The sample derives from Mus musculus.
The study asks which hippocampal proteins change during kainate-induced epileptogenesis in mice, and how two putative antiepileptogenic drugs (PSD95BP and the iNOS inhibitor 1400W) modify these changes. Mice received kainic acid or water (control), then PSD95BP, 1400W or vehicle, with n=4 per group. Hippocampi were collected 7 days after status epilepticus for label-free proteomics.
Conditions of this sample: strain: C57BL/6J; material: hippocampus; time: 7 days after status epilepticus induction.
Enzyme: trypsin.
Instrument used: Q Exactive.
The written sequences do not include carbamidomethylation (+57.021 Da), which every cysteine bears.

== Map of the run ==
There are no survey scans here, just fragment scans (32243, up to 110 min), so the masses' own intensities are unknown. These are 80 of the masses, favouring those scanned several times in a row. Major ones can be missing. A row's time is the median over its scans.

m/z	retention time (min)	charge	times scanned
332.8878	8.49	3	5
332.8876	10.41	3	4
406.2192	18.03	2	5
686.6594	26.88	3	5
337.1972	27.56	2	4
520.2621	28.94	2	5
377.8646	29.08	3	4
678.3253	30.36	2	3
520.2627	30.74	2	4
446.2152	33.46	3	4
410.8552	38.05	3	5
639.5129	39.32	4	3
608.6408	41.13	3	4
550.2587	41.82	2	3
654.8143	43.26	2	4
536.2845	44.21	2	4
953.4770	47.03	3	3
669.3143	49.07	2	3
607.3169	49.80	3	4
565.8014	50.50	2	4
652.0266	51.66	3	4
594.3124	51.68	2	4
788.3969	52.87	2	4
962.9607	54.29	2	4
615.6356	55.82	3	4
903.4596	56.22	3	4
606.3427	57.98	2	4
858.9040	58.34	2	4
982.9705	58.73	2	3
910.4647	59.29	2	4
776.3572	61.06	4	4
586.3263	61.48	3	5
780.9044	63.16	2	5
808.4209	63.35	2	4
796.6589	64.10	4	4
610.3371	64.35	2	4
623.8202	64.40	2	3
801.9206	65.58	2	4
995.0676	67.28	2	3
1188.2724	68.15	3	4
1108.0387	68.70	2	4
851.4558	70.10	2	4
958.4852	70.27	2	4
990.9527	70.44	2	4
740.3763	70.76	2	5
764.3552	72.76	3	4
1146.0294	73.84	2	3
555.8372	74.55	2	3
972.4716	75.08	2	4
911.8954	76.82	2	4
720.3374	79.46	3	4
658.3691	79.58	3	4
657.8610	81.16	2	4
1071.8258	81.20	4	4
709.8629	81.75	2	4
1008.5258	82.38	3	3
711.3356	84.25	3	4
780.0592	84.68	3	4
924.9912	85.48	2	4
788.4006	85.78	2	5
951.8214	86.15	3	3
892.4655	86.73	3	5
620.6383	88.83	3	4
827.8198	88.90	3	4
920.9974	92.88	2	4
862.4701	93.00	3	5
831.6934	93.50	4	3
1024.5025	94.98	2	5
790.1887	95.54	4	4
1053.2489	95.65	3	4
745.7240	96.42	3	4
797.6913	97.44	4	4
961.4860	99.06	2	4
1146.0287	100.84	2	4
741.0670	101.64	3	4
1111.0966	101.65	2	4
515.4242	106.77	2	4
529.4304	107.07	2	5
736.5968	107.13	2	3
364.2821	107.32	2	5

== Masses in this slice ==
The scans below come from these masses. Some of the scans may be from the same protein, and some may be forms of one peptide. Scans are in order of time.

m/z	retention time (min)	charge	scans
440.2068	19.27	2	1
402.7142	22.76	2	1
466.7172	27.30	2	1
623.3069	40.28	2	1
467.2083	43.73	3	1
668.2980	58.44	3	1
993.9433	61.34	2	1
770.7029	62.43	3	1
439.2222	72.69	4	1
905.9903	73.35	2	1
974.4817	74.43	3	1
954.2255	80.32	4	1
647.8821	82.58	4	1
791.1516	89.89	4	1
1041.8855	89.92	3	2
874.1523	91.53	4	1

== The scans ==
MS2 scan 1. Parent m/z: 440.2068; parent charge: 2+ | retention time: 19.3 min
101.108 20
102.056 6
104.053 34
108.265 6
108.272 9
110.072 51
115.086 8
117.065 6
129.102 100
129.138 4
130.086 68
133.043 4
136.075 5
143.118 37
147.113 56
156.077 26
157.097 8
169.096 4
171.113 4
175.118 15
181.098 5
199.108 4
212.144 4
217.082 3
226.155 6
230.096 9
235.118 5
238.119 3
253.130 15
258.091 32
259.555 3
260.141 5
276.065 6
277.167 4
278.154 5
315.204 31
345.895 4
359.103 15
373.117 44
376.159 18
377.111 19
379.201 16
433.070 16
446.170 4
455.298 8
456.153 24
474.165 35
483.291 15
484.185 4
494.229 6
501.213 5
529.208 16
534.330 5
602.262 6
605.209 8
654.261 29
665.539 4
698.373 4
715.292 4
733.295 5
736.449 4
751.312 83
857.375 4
Proposed peptides:
1. KPCDTMK [very strong]
Source protein: Glutamate receptor 2 (Gria2, P23819) (or a close relative)
Peak annotations:
a(1) 101.11
Imm-M 104.05
y(1)-H2O 129.10
y(1)-NH3 130.09
Imm-C(cam) 133.04
y(1) 147.11
b(2) 226.16
y(2)-H2O 260.14
y(2) 278.15
internal CDT-H2O 359.10
internal PCD 373.12
y(6)²⁺ 376.16
internal CDT 377.11
y(3) 379.20
internal PCDT 474.17
b(4)-NH3 484.19
y(4) 494.23
b(4) 501.21
b(5) 602.26
internal PCDTM 605.21
y(5) 654.26
b(6)-H2O 715.29
b(6) 733.30
y(6) 751.31

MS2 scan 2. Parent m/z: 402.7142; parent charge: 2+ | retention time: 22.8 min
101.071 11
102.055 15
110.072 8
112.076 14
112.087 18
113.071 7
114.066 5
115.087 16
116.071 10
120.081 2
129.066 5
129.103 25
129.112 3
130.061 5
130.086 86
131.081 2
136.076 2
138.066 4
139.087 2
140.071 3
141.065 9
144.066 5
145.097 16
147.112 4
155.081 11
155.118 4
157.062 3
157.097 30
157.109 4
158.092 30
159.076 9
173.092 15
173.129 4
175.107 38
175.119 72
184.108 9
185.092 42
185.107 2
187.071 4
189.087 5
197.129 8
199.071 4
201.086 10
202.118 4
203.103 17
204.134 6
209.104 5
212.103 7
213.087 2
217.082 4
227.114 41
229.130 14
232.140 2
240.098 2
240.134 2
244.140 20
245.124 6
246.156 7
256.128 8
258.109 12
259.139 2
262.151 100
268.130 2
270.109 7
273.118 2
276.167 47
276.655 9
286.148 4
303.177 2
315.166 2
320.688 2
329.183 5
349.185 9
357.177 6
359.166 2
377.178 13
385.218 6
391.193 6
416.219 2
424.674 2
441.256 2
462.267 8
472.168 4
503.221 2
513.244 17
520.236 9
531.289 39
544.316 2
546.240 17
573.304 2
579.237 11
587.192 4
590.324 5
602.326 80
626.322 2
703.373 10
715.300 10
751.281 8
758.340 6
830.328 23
Proposed peptides:
1. TTAEGVAR [very strong]
Source protein: Glutamate receptor 2 (Gria2, P23819) (or a close relative)
Peak annotations:
Imm-E 102.06
Imm-R-NH3 112.09
Imm-R 129.11
y(1)-H2O 157.11
y(1)-NH3 158.09
a(2) 175.11
y(1) 175.12
b(2)-H2O 185.09
b(2) 203.10
y(2)-NH3 229.13
internal AEG-H2O 240.10
y(2) 246.16
b(3)-H2O 256.13
internal AEG 258.11
internal AEGV 357.18
y(4)-NH3 385.22
y(5) 531.29
y(6) 602.33
y(7) 703.37
Probable second peptide in the scan: ISRPGDSDDSR/3 at m/z 402.19, with y(2) 262.15, y(3) 377.18, y(5) 579.24, b(6) 626.32, y(7) 751.28

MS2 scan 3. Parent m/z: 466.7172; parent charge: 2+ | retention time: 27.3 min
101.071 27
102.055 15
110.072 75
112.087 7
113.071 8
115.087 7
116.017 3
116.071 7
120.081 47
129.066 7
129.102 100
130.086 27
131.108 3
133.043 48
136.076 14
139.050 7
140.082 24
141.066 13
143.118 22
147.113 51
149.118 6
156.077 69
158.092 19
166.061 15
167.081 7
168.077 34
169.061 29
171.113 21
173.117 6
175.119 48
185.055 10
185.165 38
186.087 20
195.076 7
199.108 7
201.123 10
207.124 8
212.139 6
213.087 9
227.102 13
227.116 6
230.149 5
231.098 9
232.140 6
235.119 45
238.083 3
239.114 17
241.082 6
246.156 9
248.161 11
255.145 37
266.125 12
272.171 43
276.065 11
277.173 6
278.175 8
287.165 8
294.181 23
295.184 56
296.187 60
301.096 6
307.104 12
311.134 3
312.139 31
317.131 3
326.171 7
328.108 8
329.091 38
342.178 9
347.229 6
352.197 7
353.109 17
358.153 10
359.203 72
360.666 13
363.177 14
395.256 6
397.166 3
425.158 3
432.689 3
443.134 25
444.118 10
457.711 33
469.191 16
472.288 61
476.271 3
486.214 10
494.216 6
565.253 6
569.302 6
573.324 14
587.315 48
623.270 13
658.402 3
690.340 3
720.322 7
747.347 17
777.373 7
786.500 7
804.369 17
Proposed peptides:
1. QGCDISPR [very strong]
Source protein: Glutamate receptor 2 (Gria2, P23819) (or a close relative)
Peak annotations:
a(1) 101.07
Imm-R-NH3 112.09
Imm-C(cam) 133.04
a(2) 158.09
b(2)-H2O 168.08
b(2)-NH3 169.06
y(1) 175.12
b(2) 186.09
y(2)-NH3 255.15
y(2) 272.17
b(3)-H2O 328.11
b(3)-NH3 329.09
y(3)-NH3 342.18
y(3) 359.20
b(4)-H2O 443.13
b(4)-NH3 444.12
precursor-H2O²⁺ 457.71
y(4) 472.29
y(5)-H2O 569.30
y(5) 587.32
y(6) 747.35
y(7) 804.37
Probable second peptide in the scan: LVPHQMAH/2 at m/z 466.74, with y(1) 156.08, y(2) 227.12, y(3) 358.15, y(4) 486.21, y(5) 623.27, y(6) 720.32

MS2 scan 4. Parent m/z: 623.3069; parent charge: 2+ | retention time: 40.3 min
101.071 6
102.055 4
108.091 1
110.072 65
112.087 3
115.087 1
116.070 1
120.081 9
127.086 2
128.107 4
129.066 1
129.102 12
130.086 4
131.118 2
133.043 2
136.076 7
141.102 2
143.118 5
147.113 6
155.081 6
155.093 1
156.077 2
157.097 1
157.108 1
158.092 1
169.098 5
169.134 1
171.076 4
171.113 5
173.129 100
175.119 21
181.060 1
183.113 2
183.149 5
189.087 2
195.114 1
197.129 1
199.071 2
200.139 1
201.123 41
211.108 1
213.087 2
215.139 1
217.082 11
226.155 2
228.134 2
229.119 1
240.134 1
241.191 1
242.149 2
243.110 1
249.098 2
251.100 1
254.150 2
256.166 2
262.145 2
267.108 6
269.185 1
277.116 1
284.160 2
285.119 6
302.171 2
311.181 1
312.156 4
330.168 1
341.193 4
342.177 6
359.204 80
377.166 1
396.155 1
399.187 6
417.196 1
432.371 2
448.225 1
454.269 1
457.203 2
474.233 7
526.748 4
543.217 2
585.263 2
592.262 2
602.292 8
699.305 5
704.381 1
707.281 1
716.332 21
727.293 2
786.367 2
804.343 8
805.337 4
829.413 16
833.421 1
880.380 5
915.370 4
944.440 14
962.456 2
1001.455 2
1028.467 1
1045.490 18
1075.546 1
Proposed peptides:
1. SLTDLNQDPSR [very strong]
Source protein: Phospholipid phosphatase-related protein type 4 (Plppr4, Q7TME0)
Peak annotations:
Imm-Q 101.07
Imm-R-NH3 112.09
y(1)-H2O 157.11
y(1)-NH3 158.09
a(2) 173.13
y(1) 175.12
b(2)-H2O 183.11
internal TD-CO 189.09
internal LT-H2O 197.13
internal TD-H2O 199.07
internal LN-CO 200.14
b(2) 201.12
internal DP 213.09
internal LT 215.14
internal TD 217.08
internal LN 228.13
internal DL 229.12
internal NQ 243.11
b(3)-H2O 284.16
b(3) 302.17
internal LTD-H2O 312.16
internal LTD 330.17
y(3)-H2O 341.19
y(3)-NH3 342.18
y(3) 359.20
b(4)-H2O 399.19
b(4) 417.20
y(4)-NH3 457.20
y(4) 474.23
y(5)-NH3 585.26
y(5) 602.29
y(6)-NH3 699.31
y(6) 716.33
y(7) 829.41
y(8) 944.44
y(9)-NH3 1028.47
y(9) 1045.49

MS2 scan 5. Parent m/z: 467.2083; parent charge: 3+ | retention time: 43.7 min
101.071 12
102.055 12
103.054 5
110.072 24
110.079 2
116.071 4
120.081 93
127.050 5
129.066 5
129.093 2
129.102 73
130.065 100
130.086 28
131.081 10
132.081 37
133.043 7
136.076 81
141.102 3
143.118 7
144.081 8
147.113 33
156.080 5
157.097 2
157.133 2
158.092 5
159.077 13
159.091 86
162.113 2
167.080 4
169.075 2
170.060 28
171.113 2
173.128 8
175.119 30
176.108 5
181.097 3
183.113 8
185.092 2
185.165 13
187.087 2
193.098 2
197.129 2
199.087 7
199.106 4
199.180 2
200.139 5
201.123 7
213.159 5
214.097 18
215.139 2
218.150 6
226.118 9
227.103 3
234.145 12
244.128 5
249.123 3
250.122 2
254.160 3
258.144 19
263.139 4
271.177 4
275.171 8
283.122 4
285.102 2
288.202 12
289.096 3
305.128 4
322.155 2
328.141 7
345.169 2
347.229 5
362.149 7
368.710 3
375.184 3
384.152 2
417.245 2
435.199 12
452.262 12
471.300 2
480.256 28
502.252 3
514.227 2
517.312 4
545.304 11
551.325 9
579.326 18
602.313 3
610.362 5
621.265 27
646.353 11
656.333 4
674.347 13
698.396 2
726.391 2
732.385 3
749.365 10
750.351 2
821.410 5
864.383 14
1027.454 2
Proposed peptides:
1. WWYDKGECGAK [very strong]
Source protein: a variant or close relative of Glutamate receptor 2 (Gria2, P23819)
Peak annotations:
Imm-E 102.06
y(1)-H2O 129.10
y(1)-NH3 130.09
Imm-C(cam) 133.04
Imm-Y 136.08
y(1) 147.11
Imm-W 159.09
y(2)-H2O 200.14
y(2)-NH3 201.12
y(2) 218.15
y(3)-NH3 258.14
y(3) 275.17
internal CGA 289.10
a(2) 345.17
y(7)²⁺ 375.18
y(4) 435.20
y(9)²⁺ 514.23
y(6) 621.27
y(7) 749.37
y(8) 864.38
y(9) 1027.45

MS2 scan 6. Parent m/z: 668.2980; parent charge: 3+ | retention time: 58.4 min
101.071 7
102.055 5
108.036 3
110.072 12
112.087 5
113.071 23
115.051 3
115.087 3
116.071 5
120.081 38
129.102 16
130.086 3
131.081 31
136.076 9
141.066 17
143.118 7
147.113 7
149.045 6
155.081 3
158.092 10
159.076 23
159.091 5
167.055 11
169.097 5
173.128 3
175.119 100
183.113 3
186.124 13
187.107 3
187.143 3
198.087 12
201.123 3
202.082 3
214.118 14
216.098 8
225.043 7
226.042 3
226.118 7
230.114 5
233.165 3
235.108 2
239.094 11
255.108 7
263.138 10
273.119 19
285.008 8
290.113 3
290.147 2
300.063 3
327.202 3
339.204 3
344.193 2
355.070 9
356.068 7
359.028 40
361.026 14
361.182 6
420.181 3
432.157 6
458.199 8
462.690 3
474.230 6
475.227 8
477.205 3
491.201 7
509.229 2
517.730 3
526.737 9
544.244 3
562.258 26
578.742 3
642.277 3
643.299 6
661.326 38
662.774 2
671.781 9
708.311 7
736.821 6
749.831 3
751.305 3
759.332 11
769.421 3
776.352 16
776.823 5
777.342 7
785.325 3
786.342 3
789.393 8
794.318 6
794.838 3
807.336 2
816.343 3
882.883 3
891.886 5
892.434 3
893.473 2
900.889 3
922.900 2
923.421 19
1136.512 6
Proposed peptides: unassigned

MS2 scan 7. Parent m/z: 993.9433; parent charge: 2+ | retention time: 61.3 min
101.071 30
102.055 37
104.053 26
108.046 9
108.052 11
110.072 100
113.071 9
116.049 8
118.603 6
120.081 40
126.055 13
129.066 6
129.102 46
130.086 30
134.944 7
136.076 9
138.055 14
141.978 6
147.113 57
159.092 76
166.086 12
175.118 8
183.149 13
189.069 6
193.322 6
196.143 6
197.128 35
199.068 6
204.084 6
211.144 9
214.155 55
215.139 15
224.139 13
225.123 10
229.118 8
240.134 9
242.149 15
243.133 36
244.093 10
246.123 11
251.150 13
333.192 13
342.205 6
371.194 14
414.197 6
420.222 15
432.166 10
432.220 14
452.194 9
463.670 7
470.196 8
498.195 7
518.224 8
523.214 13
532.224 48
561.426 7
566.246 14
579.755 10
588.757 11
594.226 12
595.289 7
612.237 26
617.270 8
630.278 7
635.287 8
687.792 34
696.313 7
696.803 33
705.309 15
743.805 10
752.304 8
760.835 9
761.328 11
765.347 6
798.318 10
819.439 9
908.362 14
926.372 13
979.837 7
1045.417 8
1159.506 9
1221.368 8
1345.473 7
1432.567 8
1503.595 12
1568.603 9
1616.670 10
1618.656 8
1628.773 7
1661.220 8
Proposed peptides:
1. QLELACETQEEVDSWK + a sodium ion in place of a proton (+21.982 Da) (site open) [weak]
Source protein: Dynamin-1 (Dnm1, P39053), if the peptide is right
Peak annotations:
a(1) 101.07
Imm-E 102.06
y(1)-H2O 129.10
y(1)-NH3 130.09
y(1) 147.11
Imm-W 159.09
a(2) 214.16
b(2)-H2O 224.14
b(2)-NH3 225.12
b(2) 242.15
y(2) 333.19
b(3) 371.19
y(3) 420.22
y(4)-NH3 518.22
y(12)²⁺ 752.30
y(11) 1432.57
y(12) 1503.60
y(13) 1616.67

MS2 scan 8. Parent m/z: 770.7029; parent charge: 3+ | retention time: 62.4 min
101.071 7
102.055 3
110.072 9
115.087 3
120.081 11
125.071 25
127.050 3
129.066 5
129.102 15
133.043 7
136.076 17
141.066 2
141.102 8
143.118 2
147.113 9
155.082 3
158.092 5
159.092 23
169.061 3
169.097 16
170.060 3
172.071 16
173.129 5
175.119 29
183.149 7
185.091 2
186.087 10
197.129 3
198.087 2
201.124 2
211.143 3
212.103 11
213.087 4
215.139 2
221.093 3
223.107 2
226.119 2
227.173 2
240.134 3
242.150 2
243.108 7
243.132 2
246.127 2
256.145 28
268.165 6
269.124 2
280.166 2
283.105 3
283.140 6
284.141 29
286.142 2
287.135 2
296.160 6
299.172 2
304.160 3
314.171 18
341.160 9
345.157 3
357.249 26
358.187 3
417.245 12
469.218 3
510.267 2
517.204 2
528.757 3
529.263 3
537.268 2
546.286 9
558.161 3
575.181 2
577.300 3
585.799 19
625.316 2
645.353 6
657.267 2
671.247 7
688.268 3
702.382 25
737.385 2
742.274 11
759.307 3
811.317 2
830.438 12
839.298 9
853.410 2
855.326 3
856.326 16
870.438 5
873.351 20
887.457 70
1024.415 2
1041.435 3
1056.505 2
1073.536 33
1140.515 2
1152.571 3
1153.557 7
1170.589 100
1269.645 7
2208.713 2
Proposed peptides:
1. GNAGDCLANPAVPWGQGVEIER [very strong]
Source protein: Glutamate receptor 2 (Gria2, P23819)
Peak annotations:
Imm-Q 101.07
Imm-E 102.06
internal AG 129.07
Imm-C(cam) 133.04
internal PA-CO 141.10
y(1)-NH3 158.09
Imm-W 159.09
internal PA 169.10
b(2) 172.07
y(1) 175.12
internal NA 186.09
internal VP 197.13
internal NP 212.10
internal EI-CO 215.14
b(3) 243.11
internal EI 243.13
internal PW-CO 256.15
internal PAV 268.17
b(4)-NH3 283.11
internal ANP 283.14
internal PW 284.14
internal GVE 286.14
y(2)-NH3 287.14
internal LAN 299.17
y(2) 304.16
y(5)-H2O²⁺ 314.17
internal PWG 341.16
internal CLA 345.16
y(3) 417.25
internal PWGQ 469.22
y(9)-NH3²⁺ 528.76
y(4)-NH3 529.26
y(9)²⁺ 537.27
y(4) 546.29
b(6)-NH3 558.16
b(6) 575.18
y(10)²⁺ 585.80
y(5) 645.35
b(7)-NH3 671.25
b(7) 688.27
y(6) 702.38
b(8)-NH3 742.27
b(8) 759.31
y(7) 830.44
b(9)-H2O 855.33
b(9)-NH3 856.33
y(8)-NH3 870.44
b(9) 873.35
y(8) 887.46
b(11)-NH3 1024.42
b(11) 1041.44
y(9)-NH3 1056.51
y(9) 1073.54
b(12) 1140.52
y(10)-H2O 1152.57
y(10)-NH3 1153.56
y(10) 1170.59
y(11) 1269.65

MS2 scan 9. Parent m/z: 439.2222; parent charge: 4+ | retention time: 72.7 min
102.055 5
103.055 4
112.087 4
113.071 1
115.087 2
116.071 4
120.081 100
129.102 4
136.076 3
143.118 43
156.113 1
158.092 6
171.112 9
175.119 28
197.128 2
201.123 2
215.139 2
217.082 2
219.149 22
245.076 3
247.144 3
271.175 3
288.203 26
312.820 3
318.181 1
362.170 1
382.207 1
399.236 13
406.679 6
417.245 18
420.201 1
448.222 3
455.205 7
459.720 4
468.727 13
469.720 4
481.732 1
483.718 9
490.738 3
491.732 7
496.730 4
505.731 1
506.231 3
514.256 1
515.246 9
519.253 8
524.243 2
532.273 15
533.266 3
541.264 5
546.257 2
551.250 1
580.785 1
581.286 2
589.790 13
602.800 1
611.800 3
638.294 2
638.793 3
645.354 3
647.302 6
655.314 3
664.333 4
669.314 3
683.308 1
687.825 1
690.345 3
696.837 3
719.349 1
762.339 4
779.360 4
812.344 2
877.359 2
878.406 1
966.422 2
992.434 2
Proposed peptides:
1. RRMHDLNDALDELR [strong]
Source protein: Class E basic helix-loop-helix protein 22 (Bhlhe22, Q8C6A8)
Peak annotations:
Imm-E 102.06
Imm-R-NH3 112.09
y(1)-NH3 158.09
y(1) 175.12
y(2)-NH3 271.18
y(2) 288.20
y(3)-H2O 399.24
y(3) 417.25
y(4)-H2O 514.26
y(4)-NH3 515.25
y(4) 532.27
y(13)³⁺ 533.27
b(9)-H2O²⁺ 546.26
b(10)-H2O²⁺ 602.80
b(10)²⁺ 611.80
y(5) 645.35
y(11)-NH3²⁺ 647.30
b(11)²⁺ 669.31

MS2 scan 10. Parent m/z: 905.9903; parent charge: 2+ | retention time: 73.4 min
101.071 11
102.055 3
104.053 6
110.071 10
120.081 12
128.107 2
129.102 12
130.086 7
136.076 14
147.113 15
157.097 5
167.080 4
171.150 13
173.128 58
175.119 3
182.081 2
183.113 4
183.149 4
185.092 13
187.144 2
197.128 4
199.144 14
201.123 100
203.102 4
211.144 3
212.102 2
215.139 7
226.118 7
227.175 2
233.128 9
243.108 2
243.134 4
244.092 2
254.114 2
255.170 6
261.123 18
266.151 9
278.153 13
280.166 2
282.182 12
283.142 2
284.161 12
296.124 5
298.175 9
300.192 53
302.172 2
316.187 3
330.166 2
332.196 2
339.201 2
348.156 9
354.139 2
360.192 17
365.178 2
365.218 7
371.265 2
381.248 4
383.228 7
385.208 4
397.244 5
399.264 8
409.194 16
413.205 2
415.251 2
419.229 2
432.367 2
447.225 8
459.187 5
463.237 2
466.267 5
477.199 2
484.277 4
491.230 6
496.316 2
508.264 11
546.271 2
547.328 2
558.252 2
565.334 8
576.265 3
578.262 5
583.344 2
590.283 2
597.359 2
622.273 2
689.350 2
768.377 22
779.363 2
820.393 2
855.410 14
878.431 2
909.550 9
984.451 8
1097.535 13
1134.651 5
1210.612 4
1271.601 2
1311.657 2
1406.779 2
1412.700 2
Proposed peptides:
1. TVVVTTILESPYVMMK [very strong]
Source protein: Glutamate receptor 2 (Gria2, P23819)
Peak annotations:
Imm-E 102.06
Imm-M 104.05
y(1)-H2O 129.10
y(1)-NH3 130.09
Imm-Y 136.08
y(1) 147.11
internal SP-CO 157.10
internal SP-H2O 167.08
internal VV-CO 171.15
a(2) 173.13
b(2)-H2O 183.11
internal SP 185.09
internal TI-CO 187.14
internal TI-H2O 197.13
internal VV 199.14
b(2) 201.12
internal TT 203.10
internal TI 215.14
internal IL 227.18
internal LE 243.13
y(2)-NH3 261.12
y(2) 278.15
b(3)-H2O 282.18
internal VTT-H2O 284.16
internal TTI-H2O 298.18
b(3) 300.19
internal VTT 302.17
internal TTI 316.19
internal LES 330.17
internal SPY 348.16
internal PYV 360.19
a(4) 371.27
b(4)-H2O 381.25
b(4) 399.26
y(3) 409.19
internal VTTI 415.25
internal SPYV 447.23
internal ESPY 477.20
y(4)-NH3 491.23
y(4) 508.26
b(6)-H2O 583.34
internal PYVMM 622.27
y(6) 768.38
y(7) 855.41
y(8) 984.45
y(9) 1097.54
y(10) 1210.61
y(11) 1311.66

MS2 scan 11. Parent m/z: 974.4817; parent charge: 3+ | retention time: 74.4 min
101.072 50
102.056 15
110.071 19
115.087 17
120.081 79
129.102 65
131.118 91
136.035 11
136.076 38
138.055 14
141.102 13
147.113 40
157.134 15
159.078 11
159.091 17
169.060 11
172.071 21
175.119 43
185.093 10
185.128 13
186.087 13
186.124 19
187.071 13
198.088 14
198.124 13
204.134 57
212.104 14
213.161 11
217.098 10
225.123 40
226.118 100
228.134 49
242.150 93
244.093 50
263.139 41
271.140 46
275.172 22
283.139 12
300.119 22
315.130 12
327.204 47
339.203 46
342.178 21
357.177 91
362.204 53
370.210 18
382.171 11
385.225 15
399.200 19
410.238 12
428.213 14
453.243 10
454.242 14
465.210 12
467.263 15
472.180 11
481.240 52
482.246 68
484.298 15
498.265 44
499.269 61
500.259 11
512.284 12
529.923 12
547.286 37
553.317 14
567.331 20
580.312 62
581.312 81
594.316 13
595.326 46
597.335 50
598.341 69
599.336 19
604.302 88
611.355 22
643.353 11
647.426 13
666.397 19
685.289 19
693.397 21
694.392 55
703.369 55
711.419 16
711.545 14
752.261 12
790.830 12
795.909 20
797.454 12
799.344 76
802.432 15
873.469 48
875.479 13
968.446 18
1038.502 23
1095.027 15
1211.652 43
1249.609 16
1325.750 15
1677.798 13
Proposed peptides:
1. LQDAFSAIGQNADLDLPQIAVVGGQSAGK, carrying a calcium ion in place of two protons (+37.947 Da) at an undetermined site [strong]
Source protein: Dynamin-1 (Dnm1, P39053)
Peak annotations:
Imm-Q 101.07
Imm-F 120.08
y(1)-H2O 129.10
y(1) 147.11
y(2)-H2O 186.12
y(2) 204.13
b(2)-NH3 225.12
b(2) 242.15
y(3) 275.17
internal QDA 315.13
internal AVVG 327.20
internal LPQ 339.20
internal VGGQ 342.18
b(3) 357.18
y(4) 362.20
internal AIGQ 370.21
internal PQIA 410.24
b(4) 428.21
y(6) 547.29
y(13)-H2O²⁺ 597.34
y(7) 604.30
y(8) 703.37
y(16)²⁺ 795.91
y(9) 802.43
y(10) 873.47
y(21)²⁺ 1038.50
y(22)²⁺ 1095.03
y(13) 1211.65

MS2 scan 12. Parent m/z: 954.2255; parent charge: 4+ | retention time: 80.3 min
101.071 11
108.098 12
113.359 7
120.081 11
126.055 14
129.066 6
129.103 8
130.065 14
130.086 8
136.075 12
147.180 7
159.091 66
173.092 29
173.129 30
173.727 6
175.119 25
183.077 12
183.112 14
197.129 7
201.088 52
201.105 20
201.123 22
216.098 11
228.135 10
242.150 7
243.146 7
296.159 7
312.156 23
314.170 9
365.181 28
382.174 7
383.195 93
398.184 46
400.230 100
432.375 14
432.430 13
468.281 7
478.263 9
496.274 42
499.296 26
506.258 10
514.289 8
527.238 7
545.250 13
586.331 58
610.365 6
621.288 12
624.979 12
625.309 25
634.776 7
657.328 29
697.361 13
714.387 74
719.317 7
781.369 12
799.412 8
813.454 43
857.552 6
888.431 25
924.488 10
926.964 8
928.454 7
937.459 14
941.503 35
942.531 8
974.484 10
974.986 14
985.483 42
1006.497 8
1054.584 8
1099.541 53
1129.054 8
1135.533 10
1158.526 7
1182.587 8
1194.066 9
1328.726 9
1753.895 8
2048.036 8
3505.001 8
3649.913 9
Proposed peptides:
1. EALSIIGDINTTTVSTPMPPPVDDSWLQVQSVPAGR and a sodium ion in place of a proton (+21.982 Da), position not fixed by the fragments [weak]
Source protein: Dynamin-1 (Dnm1, P39053), if the peptide is right
Peak annotations:
Imm-Q 101.07
internal AG 129.07
Imm-W 159.09
a(2) 173.09
internal LS-CO 173.13
y(1) 175.12
b(2)-H2O 183.08
internal LS-H2O 183.11
internal PV 197.13
b(2) 201.09
internal LS 201.12
internal NT 216.10
internal IN 228.14
internal LQ 242.15
b(3)-H2O 296.16
b(3) 314.17
b(4)-H2O 383.20
y(4) 400.23
b(5)-H2O 496.27
y(5) 499.30
b(5) 514.29
y(6) 586.33
y(7)-NH3 697.36
y(7) 714.39
y(14)-H2O²⁺ 781.37
b(8) 799.41
y(8) 813.45
y(16)²⁺ 888.43
y(9)-NH3 924.49
y(17)-NH3²⁺ 928.45
y(9) 941.50
y(18)²⁺ 985.48
y(10) 1054.58
y(20)²⁺ 1099.54

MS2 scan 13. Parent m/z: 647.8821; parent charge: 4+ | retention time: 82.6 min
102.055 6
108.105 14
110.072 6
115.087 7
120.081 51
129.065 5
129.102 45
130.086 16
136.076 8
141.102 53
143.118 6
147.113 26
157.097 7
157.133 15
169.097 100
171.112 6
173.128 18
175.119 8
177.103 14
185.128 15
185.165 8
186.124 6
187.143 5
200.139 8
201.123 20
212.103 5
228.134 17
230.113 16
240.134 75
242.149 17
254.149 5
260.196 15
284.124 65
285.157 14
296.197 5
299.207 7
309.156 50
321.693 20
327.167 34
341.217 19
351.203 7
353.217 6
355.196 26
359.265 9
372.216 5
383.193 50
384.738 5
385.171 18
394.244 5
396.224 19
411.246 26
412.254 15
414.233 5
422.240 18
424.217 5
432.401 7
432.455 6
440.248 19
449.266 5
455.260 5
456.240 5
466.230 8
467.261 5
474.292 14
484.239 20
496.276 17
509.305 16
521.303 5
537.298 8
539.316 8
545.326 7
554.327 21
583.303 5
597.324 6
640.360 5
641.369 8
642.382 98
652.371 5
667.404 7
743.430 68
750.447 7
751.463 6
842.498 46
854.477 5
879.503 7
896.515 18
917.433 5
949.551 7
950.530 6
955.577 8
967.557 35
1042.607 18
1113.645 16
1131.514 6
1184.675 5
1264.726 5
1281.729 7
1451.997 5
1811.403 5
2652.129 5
Proposed peptides:
1. VGGINLLTAGALAGVPAASLVTPADVIK [very strong]
Source protein: Electrogenic aspartate/glutamate antiporter SLC25A12, mitochondrial (Slc25a12, Q8BH59)
Peak annotations:
a(2) 129.10
y(1)-NH3 130.09
y(1) 147.11
b(2) 157.10
a(3) 186.12
internal TAG-H2O 212.10
internal GGI 228.13
internal TAG 230.11
internal PAA 240.13
internal GAL 242.15
internal GVP 254.15
y(2) 260.20
internal PAD 284.12
internal GIN 285.16
y(6)²⁺ 321.69
internal PAAS 327.17
internal INL 341.22
y(3) 359.27
y(7)²⁺ 372.22
internal PADV 383.19
internal TPAD 385.17
b(5)-NH3 424.22
internal PAASL 440.25
y(4) 474.29
internal PADVI 496.28
b(6)-NH3 537.30
internal PAASLV 539.32
y(5) 545.33
b(6) 554.33
y(13)²⁺ 641.37
y(6) 642.38
b(7) 667.40
y(7) 743.43
b(8)-H2O 750.45
y(8) 842.50
b(10)-NH3 879.50
b(10) 896.52
b(11)-H2O 949.55
b(11)-NH3 950.53
y(9) 955.58
b(11) 967.56
y(10) 1042.61
y(11) 1113.65
y(12) 1184.68
y(13)-NH3 1264.73
y(13) 1281.73

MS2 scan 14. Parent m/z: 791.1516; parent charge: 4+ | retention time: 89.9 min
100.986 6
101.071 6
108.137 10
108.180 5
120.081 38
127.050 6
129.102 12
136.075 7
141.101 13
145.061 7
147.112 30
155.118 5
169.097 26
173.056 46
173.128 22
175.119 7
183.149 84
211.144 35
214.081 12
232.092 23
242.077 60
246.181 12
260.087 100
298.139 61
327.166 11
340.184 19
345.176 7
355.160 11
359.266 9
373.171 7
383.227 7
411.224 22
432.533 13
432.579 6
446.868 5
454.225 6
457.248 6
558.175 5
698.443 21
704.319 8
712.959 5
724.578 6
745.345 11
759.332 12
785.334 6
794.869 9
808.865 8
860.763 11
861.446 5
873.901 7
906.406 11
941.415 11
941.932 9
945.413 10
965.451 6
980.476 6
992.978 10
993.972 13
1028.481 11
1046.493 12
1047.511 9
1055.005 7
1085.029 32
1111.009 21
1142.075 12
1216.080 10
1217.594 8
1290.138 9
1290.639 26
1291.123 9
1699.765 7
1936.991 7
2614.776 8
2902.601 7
Proposed peptides:
1. DGSIPLPAEILAGGCAGGSQVIFTNPLEIVK and a calcium ion in place of two protons (+37.947 Da), position not fixed by the fragments [weak]
Source protein: Electrogenic aspartate/glutamate antiporter SLC25A12, mitochondrial (Slc25a12, Q8BH59), if the peptide is right
Peak annotations:
Imm-Q 101.07
Imm-F 120.08
y(1)-H2O 129.10
a(2) 145.06
y(1) 147.11
b(2) 173.06
a(3) 232.09
b(3)-H2O 242.08
y(2) 246.18
b(3) 260.09
internal PAE 298.14
a(4) 345.18
b(4)-H2O 355.16
y(3) 359.27
b(4) 373.17
internal LPAE 411.22
y(19)²⁺ 992.98
y(20)²⁺ 1028.48
y(21)²⁺ 1085.03
y(25)²⁺ 1290.14
y(25)²⁺ 13C 1290.64

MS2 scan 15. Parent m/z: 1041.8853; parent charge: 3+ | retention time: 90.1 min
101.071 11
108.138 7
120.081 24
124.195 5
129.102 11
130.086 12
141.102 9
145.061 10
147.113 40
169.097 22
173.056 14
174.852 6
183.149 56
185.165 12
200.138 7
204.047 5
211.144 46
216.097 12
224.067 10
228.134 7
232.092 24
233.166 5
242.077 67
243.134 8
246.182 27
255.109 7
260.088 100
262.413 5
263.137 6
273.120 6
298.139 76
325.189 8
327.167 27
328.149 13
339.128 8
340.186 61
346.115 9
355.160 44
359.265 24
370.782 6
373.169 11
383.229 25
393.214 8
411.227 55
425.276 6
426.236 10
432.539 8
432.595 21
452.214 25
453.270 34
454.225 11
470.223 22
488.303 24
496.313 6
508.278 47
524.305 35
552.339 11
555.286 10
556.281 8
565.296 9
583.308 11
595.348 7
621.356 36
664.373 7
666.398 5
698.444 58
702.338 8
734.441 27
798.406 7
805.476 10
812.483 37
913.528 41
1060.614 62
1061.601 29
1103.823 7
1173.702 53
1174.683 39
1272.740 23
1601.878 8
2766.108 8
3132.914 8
Proposed peptides:
1. DGSIPLPAEILAGGCAGGSQVIFTNPLEIVK [very strong]
Source protein: Electrogenic aspartate/glutamate antiporter SLC25A12, mitochondrial (Slc25a12, Q8BH59)
Peak annotations:
Imm-Q 101.07
Imm-F 120.08
y(1)-H2O 129.10
y(1)-NH3 130.09
internal PA-CO 141.10
a(2) 145.06
y(1) 147.11
internal PA 169.10
b(2) 173.06
internal IP-CO 183.15
internal QV-CO 200.14
internal IP 211.14
internal SQ 216.10
internal QV 228.13
a(3) 232.09
b(3)-H2O 242.08
internal EI 243.13
y(2) 246.18
internal GSQ-H2O 255.11
b(3) 260.09
internal GSQ 273.12
internal PAE 298.14
internal NPL 325.19
internal PLE 340.19
internal AGGC 346.12
b(4)-H2O 355.16
y(3) 359.27
b(4) 373.17
internal LPAE 411.23
internal TNPL 426.24
b(5)-H2O 452.21
internal PLEI 453.27
b(5) 470.22
y(4) 488.30
internal PLPAE 508.28
internal PAEIL 524.31
internal PLEIV 552.34
b(6)-H2O 565.30
b(6) 583.31
internal PAEILA 595.35
internal PLPAEI 621.36
y(6) 698.44
y(7) 812.48
y(8) 913.53
y(9) 1060.61
y(10) 1173.70
y(11) 1272.74
y(15) 1601.88

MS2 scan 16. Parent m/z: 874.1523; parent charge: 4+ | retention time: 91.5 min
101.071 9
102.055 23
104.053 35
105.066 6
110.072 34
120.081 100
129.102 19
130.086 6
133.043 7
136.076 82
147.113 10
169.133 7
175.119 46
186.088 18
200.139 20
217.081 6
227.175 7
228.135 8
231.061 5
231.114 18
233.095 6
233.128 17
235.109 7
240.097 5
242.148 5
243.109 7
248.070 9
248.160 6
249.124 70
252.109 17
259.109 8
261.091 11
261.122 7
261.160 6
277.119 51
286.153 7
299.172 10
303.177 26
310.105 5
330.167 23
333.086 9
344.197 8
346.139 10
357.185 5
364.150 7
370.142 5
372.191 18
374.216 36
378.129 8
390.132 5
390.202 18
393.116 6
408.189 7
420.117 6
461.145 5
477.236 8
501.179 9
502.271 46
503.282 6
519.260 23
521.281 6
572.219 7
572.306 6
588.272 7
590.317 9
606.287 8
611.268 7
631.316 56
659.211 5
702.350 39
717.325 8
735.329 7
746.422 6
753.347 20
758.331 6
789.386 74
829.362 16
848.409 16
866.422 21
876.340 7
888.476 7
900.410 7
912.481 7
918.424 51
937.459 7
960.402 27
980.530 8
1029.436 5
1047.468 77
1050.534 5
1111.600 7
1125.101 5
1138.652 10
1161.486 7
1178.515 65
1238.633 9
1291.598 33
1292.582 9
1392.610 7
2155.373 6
Proposed peptides:
1. EFIFSELLANLYSCGDQNTLMEESAEQAQR [very strong]
Source protein: Dynamin-1 (Dnm1, P39053)
Peak annotations:
Imm-Q 101.07
a(1) 102.06
Imm-M 104.05
Imm-F 120.08
Imm-C(cam) 133.04
Imm-Y 136.08
y(1) 175.12
internal AN 186.09
internal NL-CO 200.14
internal SE 217.08
internal LL 227.18
internal NL 228.14
internal ME-CO 233.10
internal FS 235.11
internal QN 243.11
internal SC 248.07
a(2) 249.12
b(2)-H2O 259.11
internal ME 261.09
internal FI 261.16
b(2) 277.12
y(2)-NH3 286.15
internal LAN 299.17
y(2) 303.18
internal SEL 330.17
internal CGD 333.09
internal FSE-H2O 346.14
y(3)-NH3 357.19
internal FSE 364.15
b(3)-H2O 372.19
y(3) 374.22
internal MEE 390.13
b(3) 390.20
internal SCGD 420.12
internal CGDQ 461.15
internal IFSE 477.24
y(4) 502.27
b(4)-H2O 519.26
b(5)-H2O 606.29
y(5) 631.32
y(6) 702.35
b(6)-H2O 735.33
b(6) 753.35
y(7) 789.39
b(7)-H2O 848.41
b(7) 866.42
y(8)-H2O 900.41
y(8) 918.42
y(9) 1047.47
b(9) 1050.53
y(10)-NH3 1161.49
y(10) 1178.52
y(11) 1291.60
Probable second peptide in the scan: HNIMDFAMPYFIQVMKEYLTK/3 at m/z 873.77, with y(1) 147.11, y(2) 248.16, b(2) 252.11, b(6) 758.33, b(7) 829.36, y(7) 912.48, b(8) 960.40

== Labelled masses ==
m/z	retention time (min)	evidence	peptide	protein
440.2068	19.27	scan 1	KPCDTMK	Gria2 (or a close relative)
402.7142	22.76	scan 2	TTAEGVAR	Gria2 (or a close relative)
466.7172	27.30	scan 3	QGCDISPR	Gria2 (or a close relative)
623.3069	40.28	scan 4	SLTDLNQDPSR	Plppr4
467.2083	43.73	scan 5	WWYDKGECGAK	a variant or close relative of Gria2
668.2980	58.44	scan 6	unlabelled	-
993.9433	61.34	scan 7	QLELACETQEEVDSWK + a sodium ion in place of a proton (+21.982 Da) (site open) (only a guess)	Dnm1, if the peptide is right
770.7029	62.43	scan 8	GNAGDCLANPAVPWGQGVEIER	Gria2
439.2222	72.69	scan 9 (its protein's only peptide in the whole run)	RRMHDLNDALDELR	Bhlhe22 (rests on one peptide)
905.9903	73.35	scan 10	TVVVTTILESPYVMMK	Gria2
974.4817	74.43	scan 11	LQDAFSAIGQNADLDLPQIAVVGGQSAGK with a calcium ion in place of two protons (+37.947 Da); the site is not settled	Dnm1
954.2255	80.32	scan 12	EALSIIGDINTTTVSTPMPPPVDDSWLQVQSVPAGR plus a sodium ion in place of a proton (+21.982 Da), site not determined (only a guess)	Dnm1, if the peptide is right
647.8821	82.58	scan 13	VGGINLLTAGALAGVPAASLVTPADVIK	Slc25a12
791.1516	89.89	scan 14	DGSIPLPAEILAGGCAGGSQVIFTNPLEIVK + a calcium ion in place of two protons (+37.947 Da) (site open) (only a guess)	Slc25a12, if the peptide is right
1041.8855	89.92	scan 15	DGSIPLPAEILAGGCAGGSQVIFTNPLEIVK	Slc25a12
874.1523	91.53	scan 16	EFIFSELLANLYSCGDQNTLMEESAEQAQR	Dnm1

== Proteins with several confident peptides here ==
- Scans 1, 2, 3, 5, 8 and 10: 6 peptides of Glutamate receptor 2 (Gria2, P23819) or of its close relatives.
- Scans 11 and 16: 2 peptides of Dynamin-1 (Dnm1, P39053). These scans cover residues 16-44 and 695-724 of its 867 residues. Scans 7 and 12 may belong here too.
- Scans 13 and 15: 2 peptides of Electrogenic aspartate/glutamate antiporter SLC25A12, mitochondrial (Slc25a12, Q8BH59). These scans cover residues 421-451 and 516-543 of its 677 residues. Scan 14 may belong here too.